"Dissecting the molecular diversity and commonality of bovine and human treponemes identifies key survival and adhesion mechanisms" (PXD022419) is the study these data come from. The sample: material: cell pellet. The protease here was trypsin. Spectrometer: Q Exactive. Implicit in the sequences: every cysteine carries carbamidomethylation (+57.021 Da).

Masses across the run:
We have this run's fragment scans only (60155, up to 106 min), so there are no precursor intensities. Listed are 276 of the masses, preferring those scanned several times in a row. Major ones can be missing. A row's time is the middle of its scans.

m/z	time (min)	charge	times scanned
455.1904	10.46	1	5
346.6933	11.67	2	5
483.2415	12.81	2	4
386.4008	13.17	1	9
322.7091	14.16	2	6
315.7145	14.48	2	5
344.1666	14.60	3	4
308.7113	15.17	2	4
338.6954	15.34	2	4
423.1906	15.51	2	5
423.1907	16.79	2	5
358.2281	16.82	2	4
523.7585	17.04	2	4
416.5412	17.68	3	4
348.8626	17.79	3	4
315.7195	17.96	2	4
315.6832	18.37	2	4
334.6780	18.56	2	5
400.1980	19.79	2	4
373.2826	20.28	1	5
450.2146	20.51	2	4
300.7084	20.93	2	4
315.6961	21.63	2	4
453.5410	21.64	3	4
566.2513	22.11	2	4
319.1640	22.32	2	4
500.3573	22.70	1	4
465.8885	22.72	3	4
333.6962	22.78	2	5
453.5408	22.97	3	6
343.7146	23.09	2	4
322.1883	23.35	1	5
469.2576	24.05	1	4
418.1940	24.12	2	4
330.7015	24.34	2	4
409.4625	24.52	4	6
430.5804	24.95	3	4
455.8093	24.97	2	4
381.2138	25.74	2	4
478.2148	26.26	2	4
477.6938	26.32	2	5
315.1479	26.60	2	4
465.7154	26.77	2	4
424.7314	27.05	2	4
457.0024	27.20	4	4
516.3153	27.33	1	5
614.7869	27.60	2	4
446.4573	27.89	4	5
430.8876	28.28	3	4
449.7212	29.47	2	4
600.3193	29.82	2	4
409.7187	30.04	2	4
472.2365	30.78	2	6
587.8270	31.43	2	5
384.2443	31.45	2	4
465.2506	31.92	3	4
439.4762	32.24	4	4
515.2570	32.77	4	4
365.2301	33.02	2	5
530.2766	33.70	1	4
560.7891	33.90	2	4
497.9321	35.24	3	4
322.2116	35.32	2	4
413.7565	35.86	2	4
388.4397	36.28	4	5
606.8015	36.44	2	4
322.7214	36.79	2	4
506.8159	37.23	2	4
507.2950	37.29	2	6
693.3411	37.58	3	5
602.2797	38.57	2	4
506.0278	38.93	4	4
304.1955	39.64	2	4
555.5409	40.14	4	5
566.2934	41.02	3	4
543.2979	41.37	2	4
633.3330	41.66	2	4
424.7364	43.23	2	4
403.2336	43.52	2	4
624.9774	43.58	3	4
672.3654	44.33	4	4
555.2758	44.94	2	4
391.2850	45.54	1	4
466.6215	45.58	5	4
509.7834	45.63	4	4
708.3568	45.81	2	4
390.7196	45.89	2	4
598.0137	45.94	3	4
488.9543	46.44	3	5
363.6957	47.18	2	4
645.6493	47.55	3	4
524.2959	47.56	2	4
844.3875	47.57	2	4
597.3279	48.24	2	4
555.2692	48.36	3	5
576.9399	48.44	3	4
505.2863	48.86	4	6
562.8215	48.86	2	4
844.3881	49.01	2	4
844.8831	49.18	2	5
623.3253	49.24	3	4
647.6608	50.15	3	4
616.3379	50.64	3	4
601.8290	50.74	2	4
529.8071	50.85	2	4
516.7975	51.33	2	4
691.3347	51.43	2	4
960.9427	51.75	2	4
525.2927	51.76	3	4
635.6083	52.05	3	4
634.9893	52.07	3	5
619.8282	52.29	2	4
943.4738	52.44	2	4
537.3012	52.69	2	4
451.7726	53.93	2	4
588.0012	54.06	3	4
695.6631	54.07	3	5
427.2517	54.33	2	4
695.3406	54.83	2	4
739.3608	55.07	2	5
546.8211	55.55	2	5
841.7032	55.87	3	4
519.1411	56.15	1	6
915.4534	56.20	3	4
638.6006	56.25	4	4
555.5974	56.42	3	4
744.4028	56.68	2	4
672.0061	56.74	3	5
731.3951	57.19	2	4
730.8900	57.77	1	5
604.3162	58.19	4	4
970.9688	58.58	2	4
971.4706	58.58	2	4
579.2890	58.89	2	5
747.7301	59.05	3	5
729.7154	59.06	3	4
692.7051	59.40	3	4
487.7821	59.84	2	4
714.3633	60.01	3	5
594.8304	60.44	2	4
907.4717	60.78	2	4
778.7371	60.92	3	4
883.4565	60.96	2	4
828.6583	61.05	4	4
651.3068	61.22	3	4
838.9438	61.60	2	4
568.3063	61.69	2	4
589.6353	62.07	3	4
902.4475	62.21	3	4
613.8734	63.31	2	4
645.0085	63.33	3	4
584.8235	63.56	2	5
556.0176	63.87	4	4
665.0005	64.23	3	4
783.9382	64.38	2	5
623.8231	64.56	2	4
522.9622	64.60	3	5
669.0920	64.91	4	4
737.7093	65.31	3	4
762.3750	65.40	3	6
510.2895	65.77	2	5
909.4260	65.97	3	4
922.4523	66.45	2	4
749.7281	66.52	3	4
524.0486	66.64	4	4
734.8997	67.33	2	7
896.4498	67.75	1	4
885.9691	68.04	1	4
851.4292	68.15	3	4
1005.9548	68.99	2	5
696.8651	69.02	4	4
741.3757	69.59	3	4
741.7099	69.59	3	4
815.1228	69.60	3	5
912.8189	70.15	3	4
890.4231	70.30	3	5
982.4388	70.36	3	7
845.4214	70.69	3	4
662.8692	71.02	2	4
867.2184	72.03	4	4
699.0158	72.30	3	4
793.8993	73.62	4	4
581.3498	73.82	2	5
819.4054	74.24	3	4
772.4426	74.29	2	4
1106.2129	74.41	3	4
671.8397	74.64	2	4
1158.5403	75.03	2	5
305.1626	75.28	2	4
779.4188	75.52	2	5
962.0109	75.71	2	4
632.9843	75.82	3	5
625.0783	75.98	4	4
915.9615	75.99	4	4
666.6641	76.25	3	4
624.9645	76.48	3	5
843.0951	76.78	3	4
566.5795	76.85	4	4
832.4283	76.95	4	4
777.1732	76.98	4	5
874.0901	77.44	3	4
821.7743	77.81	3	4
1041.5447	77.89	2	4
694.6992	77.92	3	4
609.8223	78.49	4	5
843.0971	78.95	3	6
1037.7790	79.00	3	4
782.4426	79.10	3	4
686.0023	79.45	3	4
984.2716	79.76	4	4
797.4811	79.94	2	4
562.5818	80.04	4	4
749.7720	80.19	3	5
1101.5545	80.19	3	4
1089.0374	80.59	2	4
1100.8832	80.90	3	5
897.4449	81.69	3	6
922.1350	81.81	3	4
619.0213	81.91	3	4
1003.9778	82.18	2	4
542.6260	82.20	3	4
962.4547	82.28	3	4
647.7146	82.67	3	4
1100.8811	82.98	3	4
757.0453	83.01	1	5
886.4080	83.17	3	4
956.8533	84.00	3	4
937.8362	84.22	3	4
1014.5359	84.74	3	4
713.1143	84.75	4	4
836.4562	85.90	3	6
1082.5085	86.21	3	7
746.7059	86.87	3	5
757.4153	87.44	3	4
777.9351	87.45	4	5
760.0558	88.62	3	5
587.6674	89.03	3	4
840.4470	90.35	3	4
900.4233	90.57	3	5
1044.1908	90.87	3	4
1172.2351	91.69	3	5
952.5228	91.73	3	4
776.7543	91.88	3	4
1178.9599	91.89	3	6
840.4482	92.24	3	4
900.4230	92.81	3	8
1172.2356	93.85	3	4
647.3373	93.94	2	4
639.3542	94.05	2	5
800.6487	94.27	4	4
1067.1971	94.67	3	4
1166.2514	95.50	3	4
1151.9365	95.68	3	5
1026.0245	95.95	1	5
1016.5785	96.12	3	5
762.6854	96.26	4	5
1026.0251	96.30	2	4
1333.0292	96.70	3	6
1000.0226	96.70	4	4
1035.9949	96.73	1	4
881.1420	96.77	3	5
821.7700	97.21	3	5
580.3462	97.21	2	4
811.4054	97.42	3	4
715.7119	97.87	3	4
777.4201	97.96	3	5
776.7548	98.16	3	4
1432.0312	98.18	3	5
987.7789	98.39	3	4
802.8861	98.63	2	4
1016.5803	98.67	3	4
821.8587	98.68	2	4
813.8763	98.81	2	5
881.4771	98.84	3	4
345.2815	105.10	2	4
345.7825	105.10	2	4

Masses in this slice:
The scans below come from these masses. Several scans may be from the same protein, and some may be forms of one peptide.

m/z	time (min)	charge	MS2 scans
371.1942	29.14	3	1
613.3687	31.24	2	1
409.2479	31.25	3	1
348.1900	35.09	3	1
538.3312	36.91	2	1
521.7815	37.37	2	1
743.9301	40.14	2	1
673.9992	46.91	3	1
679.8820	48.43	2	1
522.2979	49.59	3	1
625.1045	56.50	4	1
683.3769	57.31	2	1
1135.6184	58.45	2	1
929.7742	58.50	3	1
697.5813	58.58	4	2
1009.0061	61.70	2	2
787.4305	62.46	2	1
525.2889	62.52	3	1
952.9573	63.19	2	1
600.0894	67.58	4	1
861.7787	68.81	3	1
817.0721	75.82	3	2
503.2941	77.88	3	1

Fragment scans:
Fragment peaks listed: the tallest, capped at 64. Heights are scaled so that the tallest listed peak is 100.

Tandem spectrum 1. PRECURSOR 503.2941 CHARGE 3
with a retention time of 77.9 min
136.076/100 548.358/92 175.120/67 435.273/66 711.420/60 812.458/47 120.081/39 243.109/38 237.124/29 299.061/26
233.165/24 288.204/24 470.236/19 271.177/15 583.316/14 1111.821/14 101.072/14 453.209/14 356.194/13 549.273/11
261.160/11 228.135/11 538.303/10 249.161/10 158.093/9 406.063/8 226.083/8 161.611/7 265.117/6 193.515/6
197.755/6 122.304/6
Identified fragments:
- y1, 175.120
- y2, 288.204
- y3, 435.273
- y4, 548.358
- y5, 711.420
- b2, 228.135
- b3, 356.194
- b4, 470.236
- b5, 583.316
- y1-NH3, 158.093
- y2-NH3, 271.177
- b4-NH3, 453.209
- internal LF-CO, 233.165
- internal TY-CO, 237.124
- internal NQ, 243.109
- internal LF, 261.160
- internal TY, 265.117
- imm(Q), 101.072
- imm(F), 120.081
- imm(Y), 136.076
Plausible peptides:
#1 LNQNLLTYLFIR [0.99]

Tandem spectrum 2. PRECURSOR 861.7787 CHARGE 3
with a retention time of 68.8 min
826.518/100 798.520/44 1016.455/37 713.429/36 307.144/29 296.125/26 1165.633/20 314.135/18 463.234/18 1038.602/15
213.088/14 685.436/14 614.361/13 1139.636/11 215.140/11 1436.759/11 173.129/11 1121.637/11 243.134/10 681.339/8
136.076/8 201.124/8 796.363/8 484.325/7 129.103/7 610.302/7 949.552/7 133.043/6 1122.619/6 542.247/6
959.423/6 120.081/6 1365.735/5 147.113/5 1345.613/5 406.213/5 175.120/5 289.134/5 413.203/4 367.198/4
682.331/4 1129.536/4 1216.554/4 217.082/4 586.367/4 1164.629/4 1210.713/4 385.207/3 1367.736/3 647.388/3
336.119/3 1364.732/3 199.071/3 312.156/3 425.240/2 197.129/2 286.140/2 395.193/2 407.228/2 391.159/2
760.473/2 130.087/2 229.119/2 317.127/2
Identified fragments:
- y1, 147.113
- y2, 307.144
- y3, 406.213
- y4, 463.234
- y5, 610.302
- y6, 681.339
- y7, 796.363
- y8, 959.423
- y9, 1016.455
- y10, 1129.536
- y11, 1216.554
- y12, 1345.613
- b6, 614.361
- b7, 713.429
- b8, 826.518
- b10, 1038.602
- b11, 1139.636
- b13, 1367.736
- y1-H2O, 129.103
- y1-NH3, 130.087
- y2-H2O, 289.134
- b11-H2O, 1121.637
- b11-NH3, 1122.619
- b14-H2O, 1436.759
- a6, 586.367
- a7, 685.436
- a8, 798.520
- internal TV-CO, 173.129
- internal LT-H2O, 197.129
- internal DT-H2O, 199.071
- internal TV, 201.124
- internal PD, 213.088
- internal LT, 215.140
- internal DT, 217.082
- internal VE, 229.119
- internal PDT-H2O, 296.125
- internal PDT, 314.135
- internal GVC, 317.127
- internal GYD, 336.119
- internal DAFG, 391.159
- internal PDTV, 413.203
- internal VIPD, 425.240
- internal PDTVE, 542.247
- imm(F), 120.081
- imm(C(cam)), 133.043
- imm(Y), 136.076
Plausible peptides:
#1 RGLTSVVIPDTVESIGYDAFGVCK [0.99]

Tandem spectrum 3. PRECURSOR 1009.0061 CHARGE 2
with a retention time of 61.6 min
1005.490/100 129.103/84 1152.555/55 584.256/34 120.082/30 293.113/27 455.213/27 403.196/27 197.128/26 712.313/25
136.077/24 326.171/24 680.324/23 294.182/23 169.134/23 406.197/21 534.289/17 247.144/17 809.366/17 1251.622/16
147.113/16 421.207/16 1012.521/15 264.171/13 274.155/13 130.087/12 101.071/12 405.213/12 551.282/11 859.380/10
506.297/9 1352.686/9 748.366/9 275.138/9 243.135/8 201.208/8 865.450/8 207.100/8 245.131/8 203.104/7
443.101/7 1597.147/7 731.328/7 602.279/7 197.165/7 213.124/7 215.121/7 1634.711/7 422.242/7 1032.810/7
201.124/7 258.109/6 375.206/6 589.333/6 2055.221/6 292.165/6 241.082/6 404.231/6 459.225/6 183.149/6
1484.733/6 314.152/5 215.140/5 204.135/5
Identified fragments:
- y1, 147.113
- y2, 294.182
- y3, 422.242
- y4, 551.282
- y5, 680.324
- y6, 809.366
- y8, 1005.490
- y9, 1152.555
- y10, 1251.622
- y11, 1352.686
- b2, 292.165
- b3, 421.207
- b4, 534.289
- b7, 865.450
- b8, 1012.521
- y1-H2O, 129.103
- y1-NH3, 130.087
- y3-H2O, 404.231
- y3-NH3, 405.213
- b2-H2O, 274.155
- b2-NH3, 275.138
- b3-H2O, 403.196
- b6-H2O, 748.366
- a2, 264.171
- a4, 506.297
- internal PV-CO, 169.134
- internal PV, 197.128
- internal TV, 201.124
- internal EL-CO, 215.140
- internal EL, 243.135
- internal LM, 245.131
- internal VF, 247.144
- internal EQ, 258.109
- internal YE, 293.113
- internal PVE, 326.171
- internal YEL, 406.197
- internal PVEE, 455.213
- internal PVEEE, 584.256
- internal PVEEEQ, 712.313
- imm(Q), 101.071
- imm(F), 120.082
- imm(Y), 136.077
Plausible peptides:
#1 KYELMTVFPVEEEQFK [0.99]

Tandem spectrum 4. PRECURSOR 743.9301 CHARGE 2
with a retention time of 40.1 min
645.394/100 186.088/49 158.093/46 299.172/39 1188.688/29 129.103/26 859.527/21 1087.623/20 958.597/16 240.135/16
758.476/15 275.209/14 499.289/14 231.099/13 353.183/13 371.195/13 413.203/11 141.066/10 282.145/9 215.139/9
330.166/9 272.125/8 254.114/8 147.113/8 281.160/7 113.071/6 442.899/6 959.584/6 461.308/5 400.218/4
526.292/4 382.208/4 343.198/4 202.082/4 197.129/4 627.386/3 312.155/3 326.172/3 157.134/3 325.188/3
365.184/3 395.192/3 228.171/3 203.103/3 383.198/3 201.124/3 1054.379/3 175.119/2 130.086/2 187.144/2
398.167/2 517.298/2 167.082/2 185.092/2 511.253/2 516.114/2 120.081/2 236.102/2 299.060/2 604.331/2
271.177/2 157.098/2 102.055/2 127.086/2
Identified fragments:
- y1, 147.113
- y2, 275.209
- y4, 461.308
- y6, 645.394
- y7, 758.476
- y8, 859.527
- y9, 958.597
- y11, 1188.688
- b2, 186.088
- b3, 299.172
- b4, 400.218
- y1-H2O, 129.103
- y1-NH3, 130.086
- y6-H2O, 627.386
- b3-H2O, 281.160
- b3-NH3, 282.145
- b4-H2O, 382.208
- b4-NH3, 383.198
- b5-H2O, 511.253
- a2, 158.093
- a3, 271.177
- internal PS-CO, 157.098
- internal PS-H2O, 167.082
- internal PS, 185.092
- internal LT-CO, 187.144
- internal LT-H2O, 197.129
- internal VT, 201.124
- internal TE-CO, 203.103
- internal LT, 215.139
- internal VK, 228.171
- internal TE, 231.099
- internal PSS-H2O, 254.114
- internal PSS, 272.125
- internal TEV-H2O, 312.155
- internal TEV, 330.166
- internal PSSV, 371.195
- internal PSSVK, 499.289
- imm(E), 102.055
Plausible peptides:
#1 NALTEVTIPSSVKK [0.99]

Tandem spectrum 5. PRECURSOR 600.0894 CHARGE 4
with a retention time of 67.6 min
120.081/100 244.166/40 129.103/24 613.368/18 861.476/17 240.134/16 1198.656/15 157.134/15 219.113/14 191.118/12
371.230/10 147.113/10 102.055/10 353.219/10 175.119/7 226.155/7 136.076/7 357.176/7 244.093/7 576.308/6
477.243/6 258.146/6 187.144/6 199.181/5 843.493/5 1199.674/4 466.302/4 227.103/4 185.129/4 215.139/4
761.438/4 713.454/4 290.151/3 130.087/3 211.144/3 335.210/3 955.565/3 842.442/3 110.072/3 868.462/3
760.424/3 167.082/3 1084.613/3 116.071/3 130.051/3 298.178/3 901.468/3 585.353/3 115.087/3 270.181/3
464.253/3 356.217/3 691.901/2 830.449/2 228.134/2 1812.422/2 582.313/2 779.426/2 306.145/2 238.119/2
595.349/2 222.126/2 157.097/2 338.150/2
Identified fragments:
- y1, 147.113
- y2, 244.166
- y5, 585.353
- y6, 713.454
- y8, 955.565
- y9, 1084.613
- y10, 1198.656
- y12(2+), 691.901
- b2, 258.146
- b3, 371.230
- b5, 613.368
- b8, 868.462
- b11, 1199.674
- y1-H2O, 129.103
- y1-NH3, 130.087
- y2-H2O, 226.155
- b2-H2O, 240.134
- b3-H2O, 353.219
- b4-H2O, 466.302
- b5-H2O, 595.349
- b5-H2O(2+), 298.178
- b7-H2O, 779.426
- a1, 102.055
- internal AL-CO, 157.134
- internal AL, 185.129
- internal AF-CO, 191.118
- internal LP, 211.144
- internal AF, 219.113
- internal EP, 227.103
- internal LN, 228.134
- internal NE, 244.093
- internal AFA, 290.151
- internal SAF, 306.145
- internal IIE, 356.217
- internal LNE, 357.176
- imm(F), 120.081
Plausible peptides:
#1 EKIIEPSAFALNELEKLDLPK [0.99]

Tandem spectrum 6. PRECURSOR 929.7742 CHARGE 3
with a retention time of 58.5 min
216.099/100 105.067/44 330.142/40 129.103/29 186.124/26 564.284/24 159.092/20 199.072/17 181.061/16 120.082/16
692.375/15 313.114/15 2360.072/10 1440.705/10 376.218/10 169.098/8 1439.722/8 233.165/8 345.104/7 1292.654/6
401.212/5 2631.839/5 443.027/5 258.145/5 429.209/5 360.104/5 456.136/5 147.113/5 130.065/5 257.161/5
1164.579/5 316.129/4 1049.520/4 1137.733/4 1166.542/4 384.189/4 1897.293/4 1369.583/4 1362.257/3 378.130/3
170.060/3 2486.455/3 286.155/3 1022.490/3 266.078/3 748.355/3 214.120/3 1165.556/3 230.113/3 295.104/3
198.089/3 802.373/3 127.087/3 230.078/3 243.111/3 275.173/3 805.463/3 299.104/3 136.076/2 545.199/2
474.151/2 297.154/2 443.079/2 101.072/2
Identified fragments:
- y1, 147.113
- y2, 275.173
- y3, 376.218
- y5, 564.284
- y6, 692.375
- y7, 805.463
- y9, 1049.520
- y11, 1292.654
- y12, 1439.722
- y17(2+), 1022.490
- b2, 216.099
- b3, 330.142
- b4, 429.209
- y1-H2O, 129.103
- y2-H2O, 257.161
- y2-NH3, 258.145
- b2-H2O, 198.089
- b2-NH3, 199.072
- b3-NH3, 313.114
- internal KG, 186.124
- internal NV, 214.120
- internal ND, 230.078
- internal TQ, 230.113
- internal QN, 243.111
- internal VW, 286.155
- internal WE, 316.129
- internal NDD, 345.104
- internal DDE, 360.104
- internal DDF, 378.130
- internal ENDD, 474.151
- internal WEND, 545.199
- imm(Q), 101.072
- imm(F), 120.082
- imm(W), 159.092
Plausible peptides:
#1 SQNVWENDDFIFKDDEIKGMTQK [0.99]

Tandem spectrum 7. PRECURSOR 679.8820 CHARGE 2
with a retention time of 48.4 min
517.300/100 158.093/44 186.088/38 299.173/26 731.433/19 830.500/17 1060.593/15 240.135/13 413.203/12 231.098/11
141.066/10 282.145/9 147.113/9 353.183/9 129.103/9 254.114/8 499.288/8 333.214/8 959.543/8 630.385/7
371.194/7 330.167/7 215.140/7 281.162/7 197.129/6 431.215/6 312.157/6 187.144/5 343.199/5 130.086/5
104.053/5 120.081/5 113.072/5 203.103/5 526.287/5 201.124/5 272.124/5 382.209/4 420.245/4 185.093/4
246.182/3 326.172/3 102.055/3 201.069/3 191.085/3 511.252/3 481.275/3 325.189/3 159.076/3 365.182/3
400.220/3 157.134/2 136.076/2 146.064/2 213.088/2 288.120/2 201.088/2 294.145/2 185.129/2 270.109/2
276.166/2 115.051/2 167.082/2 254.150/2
Compared with scan 4, the neutral mass is about 128.10 Da lighter. Shared peaks include scan 4's b2, b3, b4 and y1. Shifted by that mass: that scan's y4 to 333.214 (y3 here), y6 to 517.300 (y5 here), y7 to 630.385 (y6 here), y8 to 731.433 (y7 here), y9 to 830.500 (y8 here).
Identified fragments:
- y1, 147.113
- y2, 246.182
- y3, 333.214
- y4, 420.245
- y5, 517.300
- y6, 630.385
- y7, 731.433
- y8, 830.500
- y9, 959.543
- y10, 1060.593
- b2, 186.088
- b3, 299.173
- b4, 400.220
- y1-H2O, 129.103
- y1-NH3, 130.086
- y5-H2O, 499.288
- b3-H2O, 281.162
- b3-NH3, 282.145
- b4-H2O, 382.209
- b5-H2O, 511.252
- a2, 158.093
- internal AL-CO, 157.134
- internal PS-H2O, 167.082
- internal PS, 185.093
- internal AL, 185.129
- internal LT-CO, 187.144
- internal LT-H2O, 197.129
- internal VT, 201.124
- internal TE-CO, 203.103
- internal TE-H2O, 213.088
- internal LT, 215.140
- internal TE, 231.098
- internal PSS-H2O, 254.114
- internal PSS, 272.124
- internal TEV-H2O, 312.157
- internal TEV, 330.167
- internal PSSV, 371.194
- internal TEVT, 431.215
- imm(E), 102.055
Plausible peptides:
#1 NALTEVTIPSSVK [0.99]

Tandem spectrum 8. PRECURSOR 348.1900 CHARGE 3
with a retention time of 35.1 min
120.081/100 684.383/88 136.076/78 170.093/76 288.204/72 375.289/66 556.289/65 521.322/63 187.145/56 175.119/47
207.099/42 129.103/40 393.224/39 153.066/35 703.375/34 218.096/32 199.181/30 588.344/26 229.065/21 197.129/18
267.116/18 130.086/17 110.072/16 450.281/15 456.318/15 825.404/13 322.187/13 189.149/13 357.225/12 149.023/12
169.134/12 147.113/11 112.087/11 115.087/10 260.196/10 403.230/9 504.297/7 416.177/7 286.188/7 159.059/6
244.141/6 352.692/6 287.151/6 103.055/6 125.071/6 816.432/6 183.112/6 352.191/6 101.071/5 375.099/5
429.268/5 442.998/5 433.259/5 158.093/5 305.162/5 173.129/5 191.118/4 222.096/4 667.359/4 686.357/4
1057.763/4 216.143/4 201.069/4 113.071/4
Identified fragments:
- y1, 175.119
- y2, 322.187
- y3, 393.224
- y4, 556.289
- b4(2+), 244.141
- y1-NH3, 158.093
- y2-NH3, 305.162
- imm(R-NH3), 112.087
- imm(F), 120.081
- imm(Y), 136.076
Plausible peptides:
#1 KINMYAFR [0.55]
#2 INMYAFRK [0.40]
More than one sequence is compatible with the scan.

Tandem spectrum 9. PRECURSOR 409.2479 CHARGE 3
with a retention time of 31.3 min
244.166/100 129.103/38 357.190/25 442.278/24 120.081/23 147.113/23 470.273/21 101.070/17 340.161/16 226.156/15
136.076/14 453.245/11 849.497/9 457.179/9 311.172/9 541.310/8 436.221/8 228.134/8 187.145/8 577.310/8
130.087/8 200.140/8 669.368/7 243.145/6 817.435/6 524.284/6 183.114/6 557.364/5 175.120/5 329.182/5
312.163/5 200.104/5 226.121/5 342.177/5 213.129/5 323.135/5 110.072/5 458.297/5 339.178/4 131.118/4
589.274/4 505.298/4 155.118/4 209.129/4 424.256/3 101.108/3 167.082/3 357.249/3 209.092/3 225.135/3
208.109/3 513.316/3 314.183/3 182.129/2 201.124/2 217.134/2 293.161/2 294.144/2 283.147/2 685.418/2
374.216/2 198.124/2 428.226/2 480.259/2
Identified fragments:
- y1, 147.113
- y2, 244.166
- y3, 357.249
- y4, 458.297
- y5, 557.364
- y6, 685.418
- b2, 243.145
- b3, 357.190
- b4, 470.273
- b5, 541.310
- b6, 669.368
- y1-H2O, 129.103
- y1-NH3, 130.087
- y2-H2O, 226.156
- b2-H2O, 225.135
- b2-NH3, 226.121
- b3-H2O, 339.178
- b3-NH3, 340.161
- b4-NH3, 453.245
- b5-NH3, 524.284
- a1, 101.108
- a4, 442.278
- a5, 513.316
- internal VT-H2O, 183.114
- internal AQ, 200.104
- internal NI-CO, 200.140
- internal VT, 201.124
- internal NI, 228.134
- internal QVT-H2O, 311.172
- internal QVT, 329.182
- internal NNI, 342.177
- imm(Q), 101.070
Plausible peptides:
#1 KNNIAQVTIPK [0.99]

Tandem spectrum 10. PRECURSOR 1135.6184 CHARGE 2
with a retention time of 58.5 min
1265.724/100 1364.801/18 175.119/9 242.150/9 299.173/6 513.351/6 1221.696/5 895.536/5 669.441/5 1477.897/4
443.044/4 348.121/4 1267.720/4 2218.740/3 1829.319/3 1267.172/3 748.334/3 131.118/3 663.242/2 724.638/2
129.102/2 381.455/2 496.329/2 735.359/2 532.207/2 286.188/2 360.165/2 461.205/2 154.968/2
Identified fragments:
- y1, 175.119
- y4, 513.351
- y6, 669.441
- y8, 895.536
- y12, 1265.724
- y13, 1364.801
- b2, 242.150
- b3, 299.173
- y2-NH3, 286.188
- y4-NH3, 496.329
- internal TDM, 348.121
- internal TDMI, 461.205
Plausible peptides:
#1 LQGFTDMIVPATTPEGVPIKR [0.90]

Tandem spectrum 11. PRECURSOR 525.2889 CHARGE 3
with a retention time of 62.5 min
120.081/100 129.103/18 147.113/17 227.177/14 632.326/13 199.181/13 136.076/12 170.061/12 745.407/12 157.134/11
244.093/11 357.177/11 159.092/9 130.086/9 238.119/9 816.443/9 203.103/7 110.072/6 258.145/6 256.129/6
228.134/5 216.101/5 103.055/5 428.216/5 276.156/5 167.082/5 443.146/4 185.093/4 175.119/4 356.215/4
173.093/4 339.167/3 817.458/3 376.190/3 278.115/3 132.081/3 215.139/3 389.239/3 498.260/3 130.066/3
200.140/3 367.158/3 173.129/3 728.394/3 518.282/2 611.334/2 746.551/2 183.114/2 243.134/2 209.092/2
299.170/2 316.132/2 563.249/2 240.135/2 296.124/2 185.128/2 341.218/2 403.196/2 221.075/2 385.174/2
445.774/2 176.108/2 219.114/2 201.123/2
Identified fragments:
- y1, 147.113
- y2, 276.156
- y3, 389.239
- y4, 518.282
- y5, 632.326
- y6, 745.407
- y7, 816.443
- b2, 227.177
- b3, 356.215
- b6, 611.334
- y1-H2O, 129.103
- y1-NH3, 130.086
- y2-H2O, 258.145
- y2-NH3(2+), 130.066
- y6-NH3, 728.394
- a2, 199.181
- internal AL-CO, 157.134
- internal PS-H2O, 167.082
- internal PS, 185.093
- internal AL, 185.128
- internal LN-CO, 200.140
- internal IE-CO, 215.139
- internal AF, 219.114
- internal LN, 228.134
- internal PSA-H2O, 238.119
- internal IE, 243.134
- internal NE, 244.093
- internal PSA, 256.129
- internal ALN, 299.170
- internal LNE-H2O, 339.167
- internal LNE, 357.177
- internal EPSA, 385.174
- internal PSAF, 403.196
- internal ALNE, 428.216
- imm(F), 120.081
Plausible peptides:
#1 IIEPSAFALNELEK [0.99]

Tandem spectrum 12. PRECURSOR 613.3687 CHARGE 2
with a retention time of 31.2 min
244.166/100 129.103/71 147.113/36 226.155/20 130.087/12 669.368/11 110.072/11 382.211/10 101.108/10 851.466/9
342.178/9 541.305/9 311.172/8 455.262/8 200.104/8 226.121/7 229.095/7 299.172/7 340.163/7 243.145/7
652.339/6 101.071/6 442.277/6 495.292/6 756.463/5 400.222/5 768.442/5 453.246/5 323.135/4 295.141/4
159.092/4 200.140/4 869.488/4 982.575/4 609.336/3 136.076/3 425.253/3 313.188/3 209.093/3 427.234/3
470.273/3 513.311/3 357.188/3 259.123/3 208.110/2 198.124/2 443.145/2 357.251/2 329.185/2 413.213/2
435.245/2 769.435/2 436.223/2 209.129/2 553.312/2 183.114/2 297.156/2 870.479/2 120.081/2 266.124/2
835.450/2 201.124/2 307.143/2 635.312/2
Same neutral mass as scan 9, at another charge and at about the same time. Shared peaks include that scan's b2, b3, b4, b5, b6, y1, y2 and y3.
Identified fragments:
- y1, 147.113
- y2, 244.166
- y3, 357.251
- y7, 756.463
- b2, 243.145
- b3, 357.188
- b4, 470.273
- b5, 541.305
- b6, 669.368
- b7, 768.442
- b8, 869.488
- b8(2+), 435.245
- b9, 982.575
- y1-H2O, 129.103
- y1-NH3, 130.087
- y2-H2O, 226.155
- b2-NH3, 226.121
- b3-NH3, 340.163
- b4-NH3, 453.246
- b6-NH3, 652.339
- b8-H2O, 851.466
- a1, 101.108
- a4, 442.277
- a5, 513.311
- internal VT-H2O, 183.114
- internal AQ, 200.104
- internal VT, 201.124
- internal NN, 229.095
- internal NIA, 299.172
- internal QVT-H2O, 311.172
- internal IAQ, 313.188
- internal QVT, 329.185
- internal NNI, 342.178
- internal AQVT, 400.222
- internal NNIA, 413.213
- internal NIAQ, 427.234
- imm(Q), 101.071
Plausible peptides:
#1 KNNIAQVTIPK [0.99]

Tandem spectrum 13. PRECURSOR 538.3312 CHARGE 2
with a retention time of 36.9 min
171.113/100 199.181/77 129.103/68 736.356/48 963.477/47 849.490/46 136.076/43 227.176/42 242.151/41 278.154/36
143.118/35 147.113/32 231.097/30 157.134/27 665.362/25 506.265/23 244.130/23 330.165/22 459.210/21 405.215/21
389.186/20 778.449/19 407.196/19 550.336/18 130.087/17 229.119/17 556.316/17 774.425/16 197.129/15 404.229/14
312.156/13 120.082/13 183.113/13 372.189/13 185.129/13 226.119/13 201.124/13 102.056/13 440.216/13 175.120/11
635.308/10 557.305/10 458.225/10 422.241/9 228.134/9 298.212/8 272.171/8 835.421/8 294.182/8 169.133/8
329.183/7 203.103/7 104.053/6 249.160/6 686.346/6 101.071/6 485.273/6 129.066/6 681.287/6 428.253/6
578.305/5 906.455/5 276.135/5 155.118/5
Identified fragments:
- y1, 147.113
- y2, 294.182
- y3, 422.241
- y4, 550.336
- y5, 665.362
- y6, 778.449
- y7, 849.490
- b2, 227.176
- b3, 298.212
- y1-H2O, 129.103
- y1-NH3, 130.087
- y3-H2O, 404.229
- y3-NH3, 405.215
- a2, 199.181
- internal DKQ, 372.189
- internal AIDK, 428.253
- internal IDKQ, 485.273
- imm(Q), 101.071
- imm(F), 120.082
Plausible peptides:
#1 ILAIDKQFK [0.99]

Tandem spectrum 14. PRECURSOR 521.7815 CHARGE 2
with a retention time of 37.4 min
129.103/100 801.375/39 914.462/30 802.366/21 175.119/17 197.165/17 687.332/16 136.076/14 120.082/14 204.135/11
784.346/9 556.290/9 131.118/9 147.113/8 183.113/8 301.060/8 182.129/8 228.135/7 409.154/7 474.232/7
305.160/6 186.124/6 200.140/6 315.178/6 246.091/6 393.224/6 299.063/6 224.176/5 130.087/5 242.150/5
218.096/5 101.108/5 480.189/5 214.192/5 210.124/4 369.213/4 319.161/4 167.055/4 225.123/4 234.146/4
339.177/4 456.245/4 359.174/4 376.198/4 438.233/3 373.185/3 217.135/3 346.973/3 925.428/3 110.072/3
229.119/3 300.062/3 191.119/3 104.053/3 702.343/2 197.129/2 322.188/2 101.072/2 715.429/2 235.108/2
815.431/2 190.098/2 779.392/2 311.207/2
Identified fragments:
- y1, 175.119
- y2, 322.188
- y3, 393.224
- y4, 556.290
- y5, 687.332
- y6, 801.375
- y7, 914.462
- y2-NH3, 305.160
- y3-NH3, 376.198
- y6-NH3, 784.346
- b2-H2O, 224.176
- a1, 101.108
- a2, 214.192
- internal INM, 359.174
- internal NMY, 409.154
- internal NMYA, 480.189
- imm(M), 104.053
- imm(F), 120.082
- imm(Y), 136.076
Plausible peptides:
#1 KINMYAFR [0.99]

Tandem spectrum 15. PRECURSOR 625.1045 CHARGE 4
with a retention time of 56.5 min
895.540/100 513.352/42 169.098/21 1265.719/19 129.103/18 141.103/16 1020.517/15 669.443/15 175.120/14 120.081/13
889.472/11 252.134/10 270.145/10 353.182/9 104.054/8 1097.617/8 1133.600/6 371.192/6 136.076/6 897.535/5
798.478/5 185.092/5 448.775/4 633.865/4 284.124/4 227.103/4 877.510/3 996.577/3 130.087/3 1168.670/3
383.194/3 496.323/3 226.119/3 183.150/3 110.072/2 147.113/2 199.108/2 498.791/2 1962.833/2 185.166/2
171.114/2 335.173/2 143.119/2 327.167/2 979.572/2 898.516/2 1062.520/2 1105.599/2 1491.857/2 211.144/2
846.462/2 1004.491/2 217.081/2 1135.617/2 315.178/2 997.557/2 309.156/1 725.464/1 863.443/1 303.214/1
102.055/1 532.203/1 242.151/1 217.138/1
Compared with scan 10, the neutral mass is about 227.17 Da heavier. The peaks in common include scan 10's y1, y4, y6, y8 and y12.
Identified fragments:
- y1, 175.120
- y2, 303.214
- y4, 513.352
- y6, 669.443
- y7, 798.478
- y8, 895.540
- y9, 996.577
- y9(2+), 498.791
- y10, 1097.617
- y11, 1168.670
- y12, 1265.719
- y21(2+), 1135.617
- b8, 889.472
- b9, 1020.517
- b10, 1133.600
- y4-NH3, 496.323
- y8-H2O, 877.510
- y9-NH3, 979.572
- b2-NH3, 211.144
- a10, 1105.599
- internal PA-CO, 141.103
- internal PA, 169.098
- internal TP-CO, 171.114
- internal TP, 199.108
- internal TD, 217.081
- internal PE, 227.103
- internal LQ, 242.151
- internal PAT-H2O, 252.134
- internal PAT, 270.145
- internal PEG, 284.124
- internal PATT, 371.192
- internal PEGV, 383.194
- imm(E), 102.055
- imm(M), 104.054
- imm(F), 120.081
Plausible peptides:
#1 VKLQGFTDMIVPATTPEGVPIKR [0.99]

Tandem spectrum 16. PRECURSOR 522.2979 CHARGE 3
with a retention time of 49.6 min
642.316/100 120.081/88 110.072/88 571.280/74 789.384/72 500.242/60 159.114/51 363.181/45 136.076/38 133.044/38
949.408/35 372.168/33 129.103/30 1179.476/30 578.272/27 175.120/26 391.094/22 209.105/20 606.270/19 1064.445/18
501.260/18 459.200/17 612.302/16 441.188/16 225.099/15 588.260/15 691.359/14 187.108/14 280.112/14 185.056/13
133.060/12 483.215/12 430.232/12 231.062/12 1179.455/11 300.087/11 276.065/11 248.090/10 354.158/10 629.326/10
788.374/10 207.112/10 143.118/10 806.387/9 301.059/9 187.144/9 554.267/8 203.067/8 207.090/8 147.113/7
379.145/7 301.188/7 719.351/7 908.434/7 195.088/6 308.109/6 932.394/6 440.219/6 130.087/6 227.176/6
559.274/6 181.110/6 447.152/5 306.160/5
Identified fragments:
- y1, 147.113
- y3(2+), 187.108
- y4, 430.232
- y6, 629.326
- y1-H2O, 129.103
- y1-NH3, 130.087
- y6-NH3, 612.302
- y6-H2O(2+), 306.160
- imm(F), 120.081
- imm(Y), 136.076
Plausible peptides:
#1 AKYVLFTIQAGPEK [0.90]
Likely also present: YAHSFLSVDDCFAAHGMR/4 at m/z 521.74, with y1 175.120, y3 363.181, b3 372.168, b4 459.200, y4 500.242, y5 571.280, b5 606.270, y6 642.316, b6 719.351, y7 789.384, b7 806.387, y9 1064.445, y10 1179.476

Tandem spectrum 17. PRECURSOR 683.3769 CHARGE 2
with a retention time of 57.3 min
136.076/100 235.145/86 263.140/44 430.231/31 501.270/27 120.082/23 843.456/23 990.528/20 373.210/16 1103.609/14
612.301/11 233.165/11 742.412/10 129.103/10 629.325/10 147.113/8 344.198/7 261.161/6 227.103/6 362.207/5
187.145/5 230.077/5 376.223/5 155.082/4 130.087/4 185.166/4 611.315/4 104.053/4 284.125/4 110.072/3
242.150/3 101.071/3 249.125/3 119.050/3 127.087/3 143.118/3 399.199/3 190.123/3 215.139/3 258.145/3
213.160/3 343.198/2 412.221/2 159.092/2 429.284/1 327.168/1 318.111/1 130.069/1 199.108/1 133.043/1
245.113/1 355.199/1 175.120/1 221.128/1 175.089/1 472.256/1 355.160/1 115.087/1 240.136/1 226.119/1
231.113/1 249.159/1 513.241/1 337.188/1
Against scan 16, the neutral mass is about 199.13 Da lighter. Shared peaks include scan 16's y1, y4 and y6.
Identified fragments:
- y1, 147.113
- y3, 373.210
- y4, 430.231
- y5, 501.270
- y6, 629.325
- y7, 742.412
- y8, 843.456
- y9, 990.528
- y10, 1103.609
- b2, 263.140
- b3, 376.223
- y1-H2O, 129.103
- y1-NH3, 130.087
- y2-H2O, 258.145
- y3-H2O, 355.199
- y4-H2O, 412.221
- y6-H2O, 611.315
- y6-NH3, 612.301
- a2, 235.145
- internal GP-CO, 127.087
- internal GP, 155.082
- internal VL-CO, 185.166
- internal TI-CO, 187.145
- internal PE-CO, 199.108
- internal VL, 213.160
- internal TI, 215.139
- internal FT-CO, 221.128
- internal AGP, 226.119
- internal PE, 227.103
- internal FT-H2O, 231.113
- internal LF-CO, 233.165
- internal IQ, 242.150
- internal FT, 249.125
- internal LF, 261.161
- internal GPE, 284.125
- internal TIQ, 343.198
- internal LFT-H2O, 344.198
- internal AGPE, 355.160
- internal LFT, 362.207
- imm(Q), 101.071
- imm(F), 120.082
- imm(Y), 136.076
Plausible peptides:
#1 YVLFTIQAGPEK [0.99]

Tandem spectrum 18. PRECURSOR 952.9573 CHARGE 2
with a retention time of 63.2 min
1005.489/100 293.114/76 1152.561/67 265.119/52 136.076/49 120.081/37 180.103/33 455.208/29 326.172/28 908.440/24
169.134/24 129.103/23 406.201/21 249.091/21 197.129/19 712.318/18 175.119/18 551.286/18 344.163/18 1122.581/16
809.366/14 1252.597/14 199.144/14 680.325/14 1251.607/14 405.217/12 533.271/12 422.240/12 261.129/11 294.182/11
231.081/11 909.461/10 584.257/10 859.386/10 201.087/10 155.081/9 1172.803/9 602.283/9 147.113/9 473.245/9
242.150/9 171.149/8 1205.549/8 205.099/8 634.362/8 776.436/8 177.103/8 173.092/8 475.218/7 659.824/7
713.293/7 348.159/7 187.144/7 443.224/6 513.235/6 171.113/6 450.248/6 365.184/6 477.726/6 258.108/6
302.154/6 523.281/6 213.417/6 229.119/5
Relative to scan 3, this peptide measures about 112.10 Da lighter. Recurring here: that scan's y1, y2, y3, y4, y5, y6, y8 and y9.
Identified fragments:
- y1, 147.113
- y2, 294.182
- y3, 422.240
- y4, 551.286
- y5, 680.325
- y6, 809.366
- y7, 908.440
- y8, 1005.489
- y9, 1152.561
- b2, 293.114
- b3, 406.201
- y1-H2O, 129.103
- y3-NH3, 405.217
- y4-H2O, 533.271
- a2, 265.119
- internal PV-CO, 169.134
- internal PV, 197.129
- internal VE, 229.119
- internal M[+15.9949]T-H2O, 231.081
- internal M[+15.9949]T, 249.091
- internal EQ, 258.108
- internal LM[+15.9949], 261.129
- internal PVE, 326.172
- internal M[+15.9949]TV, 348.159
- internal PVEEE, 584.257
- internal PVEEEQ, 712.318
- imm(F), 120.081
- imm(Y), 136.076
Plausible peptides:
#1 YELM[+15.9949]TVFPVEEEQFK [0.99]

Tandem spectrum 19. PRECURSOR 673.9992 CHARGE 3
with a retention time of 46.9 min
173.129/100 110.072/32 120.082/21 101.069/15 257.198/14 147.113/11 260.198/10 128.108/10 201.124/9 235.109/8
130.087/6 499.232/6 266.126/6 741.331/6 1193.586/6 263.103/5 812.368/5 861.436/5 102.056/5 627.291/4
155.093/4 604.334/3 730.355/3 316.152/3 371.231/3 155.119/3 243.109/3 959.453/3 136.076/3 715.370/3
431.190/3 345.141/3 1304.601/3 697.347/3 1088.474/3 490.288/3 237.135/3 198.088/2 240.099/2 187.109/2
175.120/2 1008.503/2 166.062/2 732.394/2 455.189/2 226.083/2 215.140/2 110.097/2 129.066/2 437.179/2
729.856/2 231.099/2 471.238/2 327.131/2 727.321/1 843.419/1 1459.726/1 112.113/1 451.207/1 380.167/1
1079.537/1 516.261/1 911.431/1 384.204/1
Identified fragments:
- y1, 147.113
- y2, 260.198
- y4, 490.288
- y5, 604.334
- y6, 732.394
- y7, 861.436
- y8, 1008.503
- y9, 1079.537
- y10, 1193.586
- y12(2+), 729.856
- b2, 201.124
- b3, 316.152
- y1-NH3, 130.087
- y3-H2O, 371.231
- y4-NH3(2+), 237.135
- y6-NH3, 715.370
- y7-H2O, 843.419
- a2, 173.129
- internal TE, 231.099
- internal DF-CO, 235.109
- internal QN, 243.109
- internal DF, 263.103
- internal HQ, 266.126
- internal NTE-H2O, 327.131
- internal NTE, 345.141
- internal HQN, 380.167
- internal FVH, 384.204
- internal HQNA, 451.207
- internal DFVH, 499.232
- imm(E), 102.056
- imm(H), 110.072
- imm(F), 120.082
Plausible peptides:
#1 TVDFVHQNAFEQNTEIK [0.99]

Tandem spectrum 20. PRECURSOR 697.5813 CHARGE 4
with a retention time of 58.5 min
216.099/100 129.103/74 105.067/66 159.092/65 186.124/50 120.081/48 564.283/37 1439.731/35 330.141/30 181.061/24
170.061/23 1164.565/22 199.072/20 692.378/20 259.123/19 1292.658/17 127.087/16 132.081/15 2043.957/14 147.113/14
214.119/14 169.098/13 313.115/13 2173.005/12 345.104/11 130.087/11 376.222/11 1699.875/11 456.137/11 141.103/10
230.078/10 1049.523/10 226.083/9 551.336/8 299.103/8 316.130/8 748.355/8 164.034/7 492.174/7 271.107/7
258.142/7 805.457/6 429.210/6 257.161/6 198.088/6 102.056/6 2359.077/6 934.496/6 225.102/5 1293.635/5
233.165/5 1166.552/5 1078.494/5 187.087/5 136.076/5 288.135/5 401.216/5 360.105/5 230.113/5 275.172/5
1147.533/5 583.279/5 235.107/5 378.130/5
The same neutral mass as scan 6, at another charge and at about the same time. Recurring here: scan 6's y2, y3, y5, y6, y7, y9, y11 and y12.
Identified fragments:
- y1, 147.113
- y2, 275.172
- y3, 376.222
- y5, 564.283
- y6, 692.378
- y7, 805.457
- y8, 934.496
- y9, 1049.523
- y10, 1164.565
- y11, 1292.658
- y12, 1439.731
- y14, 1699.875
- y17, 2043.957
- y18, 2173.005
- y19, 2359.077
- b2, 216.099
- b3, 330.141
- b4, 429.210
- y1-H2O, 129.103
- y1-NH3, 130.087
- y2-H2O, 257.161
- y2-NH3, 258.142
- y10-NH3, 1147.533
- y18-NH3(2+), 1078.494
- b2-H2O, 198.088
- b2-NH3, 199.072
- b3-NH3, 313.115
- a4, 401.216
- internal KG, 186.124
- internal NV, 214.119
- internal ND, 230.078
- internal TQ, 230.113
- internal WE-CO, 288.135
- internal WE, 316.130
- internal NDD, 345.104
- internal DDE, 360.105
- internal DDF, 378.130
- internal NDDF, 492.174
- imm(E), 102.056
- imm(F), 120.081
- imm(W), 159.092
Plausible peptides:
#1 SQNVWENDDFIFKDDEIKGMTQK [0.99]

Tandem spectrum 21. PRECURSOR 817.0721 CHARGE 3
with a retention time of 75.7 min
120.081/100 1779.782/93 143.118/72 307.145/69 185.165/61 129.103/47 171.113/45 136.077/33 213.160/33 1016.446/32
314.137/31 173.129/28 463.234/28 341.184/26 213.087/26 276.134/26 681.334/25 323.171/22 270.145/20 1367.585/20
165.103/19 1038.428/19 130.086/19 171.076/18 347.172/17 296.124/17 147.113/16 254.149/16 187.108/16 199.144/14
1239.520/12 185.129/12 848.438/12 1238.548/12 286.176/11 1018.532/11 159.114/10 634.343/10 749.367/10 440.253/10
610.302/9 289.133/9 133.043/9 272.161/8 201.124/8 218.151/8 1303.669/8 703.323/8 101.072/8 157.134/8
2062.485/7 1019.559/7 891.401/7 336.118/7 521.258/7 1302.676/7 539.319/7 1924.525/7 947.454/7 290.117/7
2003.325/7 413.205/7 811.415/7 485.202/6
Against scan 2, this peptide measures about 134.12 Da lighter. Shared peaks include that scan's y1, y2, y4, y5 and y6.
Identified fragments:
- y1, 147.113
- y2, 307.145
- y4, 463.234
- y5, 610.302
- y6, 681.334
- y9, 1038.428
- y11, 1238.548
- y12, 1367.585
- y16, 1779.782
- b2, 171.113
- b3, 272.161
- y1-H2O, 129.103
- y1-NH3, 130.086
- y2-H2O, 289.133
- y2-NH3, 290.117
- b3-H2O, 254.149
- b4-H2O, 341.184
- b5-H2O, 440.253
- b6-H2O, 539.319
- a2, 143.118
- internal SV-CO, 159.114
- internal TV-CO, 173.129
- internal VI-CO, 185.165
- internal SV, 187.108
- internal VV, 199.144
- internal TV, 201.124
- internal PD, 213.087
- internal VI, 213.160
- internal AFG, 276.134
- internal SVV, 286.176
- internal PDT-H2O, 296.124
- internal PDT, 314.137
- internal PDTV, 413.205
- imm(F), 120.081
- imm(C(cam)), 133.043
- imm(Y), 136.077
Plausible peptides:
#1 GLTSVVIPDTVESIGYDAFGVCK, carrying a sodium ion in place of a proton (+21.982 Da) at an undetermined site [0.90]

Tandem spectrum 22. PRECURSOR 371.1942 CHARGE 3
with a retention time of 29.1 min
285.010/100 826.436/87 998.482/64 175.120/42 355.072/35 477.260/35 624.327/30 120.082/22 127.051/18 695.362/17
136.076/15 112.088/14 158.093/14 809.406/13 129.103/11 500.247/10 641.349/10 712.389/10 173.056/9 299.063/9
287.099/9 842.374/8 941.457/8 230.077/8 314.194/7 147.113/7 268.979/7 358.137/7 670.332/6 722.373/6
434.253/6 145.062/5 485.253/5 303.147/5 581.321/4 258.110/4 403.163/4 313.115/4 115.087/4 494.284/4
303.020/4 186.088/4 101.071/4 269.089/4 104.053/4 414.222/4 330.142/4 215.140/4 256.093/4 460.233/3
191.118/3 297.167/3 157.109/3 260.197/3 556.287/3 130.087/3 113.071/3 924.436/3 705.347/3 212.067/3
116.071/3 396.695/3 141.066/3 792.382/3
Identified fragments:
- y1, 175.120
- y3, 494.284
- y4, 641.349
- y5, 712.389
- y6, 826.436
- y7, 941.457
- y8, 998.482
- y1-H2O, 157.109
- y1-NH3, 158.093
- y2-NH3, 314.194
- y3-NH3, 477.260
- y4-NH3, 624.327
- y5-NH3, 695.362
- y6-NH3, 809.406
- y7-NH3, 924.436
- p(2+), 556.287
- internal GD-CO, 145.062
- internal GD, 173.056
- internal NA, 186.088
- internal DN, 230.077
- internal GDN, 287.099
- internal GDNA, 358.137
- imm(R-NH3), 112.088
- imm(F), 120.082
- imm(Y), 136.076
Plausible peptides:
#1 IGDNAFYRR [0.99]

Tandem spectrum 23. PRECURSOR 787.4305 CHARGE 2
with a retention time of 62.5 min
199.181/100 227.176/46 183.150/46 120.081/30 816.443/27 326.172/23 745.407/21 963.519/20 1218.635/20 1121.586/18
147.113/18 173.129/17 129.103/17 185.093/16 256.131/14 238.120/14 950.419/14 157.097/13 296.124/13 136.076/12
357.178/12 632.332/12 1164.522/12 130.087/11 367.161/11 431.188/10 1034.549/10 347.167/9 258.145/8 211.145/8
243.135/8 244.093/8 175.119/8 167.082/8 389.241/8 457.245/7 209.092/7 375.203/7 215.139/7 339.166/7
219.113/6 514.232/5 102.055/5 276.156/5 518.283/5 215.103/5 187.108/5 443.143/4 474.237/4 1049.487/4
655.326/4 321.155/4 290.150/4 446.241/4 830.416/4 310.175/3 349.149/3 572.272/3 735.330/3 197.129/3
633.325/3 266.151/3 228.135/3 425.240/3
Same neutral mass as scan 11, at another charge and at about the same time. Recurring here: scan 11's b2, y1, y2, y3, y4, y5, y6 and y7.
Identified fragments:
- y1, 147.113
- y2, 276.156
- y3, 389.241
- y4, 518.283
- y5, 632.332
- y6, 745.407
- y7, 816.443
- y8, 963.519
- y9, 1034.549
- y10, 1121.586
- y11, 1218.635
- b2, 227.176
- y1-H2O, 129.103
- y1-NH3, 130.087
- y2-H2O, 258.145
- a2, 199.181
- internal PS-CO, 157.097
- internal PS-H2O, 167.082
- internal PS, 185.093
- internal IE-CO, 215.139
- internal AF, 219.113
- internal LN, 228.135
- internal PSA-H2O, 238.120
- internal IE, 243.135
- internal NE, 244.093
- internal PSA, 256.131
- internal AFA, 290.150
- internal LNE-H2O, 339.166
- internal LNE, 357.178
- internal FALN, 446.241
- internal PSAFA, 474.237
- imm(E), 102.055
- imm(F), 120.081
Plausible peptides:
#1 IIEPSAFALNELEK [0.99]

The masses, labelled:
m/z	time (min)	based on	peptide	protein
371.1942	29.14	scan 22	IGDNAFYRR	Leucine-rich repeat domain-containing protein (A0A0B7GWD2)
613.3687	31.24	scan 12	KNNIAQVTIPK	Leucine-rich repeat domain-containing protein (A0A0B7GWD2)
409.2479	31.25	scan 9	KNNIAQVTIPK	Leucine-rich repeat domain-containing protein (A0A0B7GWD2)
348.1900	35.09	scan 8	KINMYAFR (uncertain)	Leucine-rich repeat domain-containing protein (A0A0B7GWD2), if the peptide is right
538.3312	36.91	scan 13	ILAIDKQFK	rpsF
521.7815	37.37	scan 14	KINMYAFR	Leucine-rich repeat domain-containing protein (A0A0B7GWD2)
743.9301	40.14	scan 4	NALTEVTIPSSVKK	Leucine-rich repeat domain-containing protein (A0A0B7GWD2)
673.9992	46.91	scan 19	TVDFVHQNAFEQNTEIK	Leucine-rich repeat domain-containing protein (A0A0B7GWD2)
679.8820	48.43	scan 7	NALTEVTIPSSVK	Leucine-rich repeat domain-containing protein (A0A0B7GWD2)
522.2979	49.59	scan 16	AKYVLFTIQAGPEK	rpsF
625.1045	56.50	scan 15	VKLQGFTDMIVPATTPEGVPIKR	Leucine-rich repeat domain-containing protein (A0A0B7GWD2)
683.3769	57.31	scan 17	YVLFTIQAGPEK	rpsF
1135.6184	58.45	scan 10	LQGFTDMIVPATTPEGVPIKR	Leucine-rich repeat domain-containing protein (A0A0B7GWD2)
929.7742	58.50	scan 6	SQNVWENDDFIFKDDEIKGMTQK	Leucine-rich repeat domain-containing protein (A0A0B7GWD2)
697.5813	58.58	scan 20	SQNVWENDDFIFKDDEIKGMTQK	Leucine-rich repeat domain-containing protein (A0A0B7GWD2)
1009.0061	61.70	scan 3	KYELMTVFPVEEEQFK	rpsF
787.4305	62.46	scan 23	IIEPSAFALNELEK	Leucine-rich repeat domain-containing protein (A0A0B7GWD2)
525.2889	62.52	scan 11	IIEPSAFALNELEK	Leucine-rich repeat domain-containing protein (A0A0B7GWD2)
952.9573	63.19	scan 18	YELM[+15.9949]TVFPVEEEQFK	rpsF
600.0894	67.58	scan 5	EKIIEPSAFALNELEKLDLPK	Leucine-rich repeat domain-containing protein (A0A0B7GWD2)
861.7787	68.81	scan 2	RGLTSVVIPDTVESIGYDAFGVCK	Leucine-rich repeat domain-containing protein (A0A0B7GWD2)
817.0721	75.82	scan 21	GLTSVVIPDTVESIGYDAFGVCK, carrying a sodium ion in place of a proton (+21.982 Da) at an undetermined site	Leucine-rich repeat domain-containing protein (A0A0B7GWD2)
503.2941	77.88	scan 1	LNQNLLTYLFIR	rpsF

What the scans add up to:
- Scans 1, 3, 13, 16, 17 and 18: 6 peptides of Small ribosomal subunit protein bS6 (rpsF, A0A0B7GR23, Treponema phagedenis). These scans cover residues 3-18 and 56-90 of its 93 residues.
- Scans 2, 4, 5, 6, 7, 9, 10, 11, 12, 14, 15, 19, 20, 21, 22 and 23: 13 peptides of Leucine-rich repeat domain-containing protein (FUT82_03380, A0A0B7GWD2, Treponema phagedenis). These scans cover residues 2-24, 29-83, 115-135 and 148-196 of its 196 residues. Scan 8 may belong here too.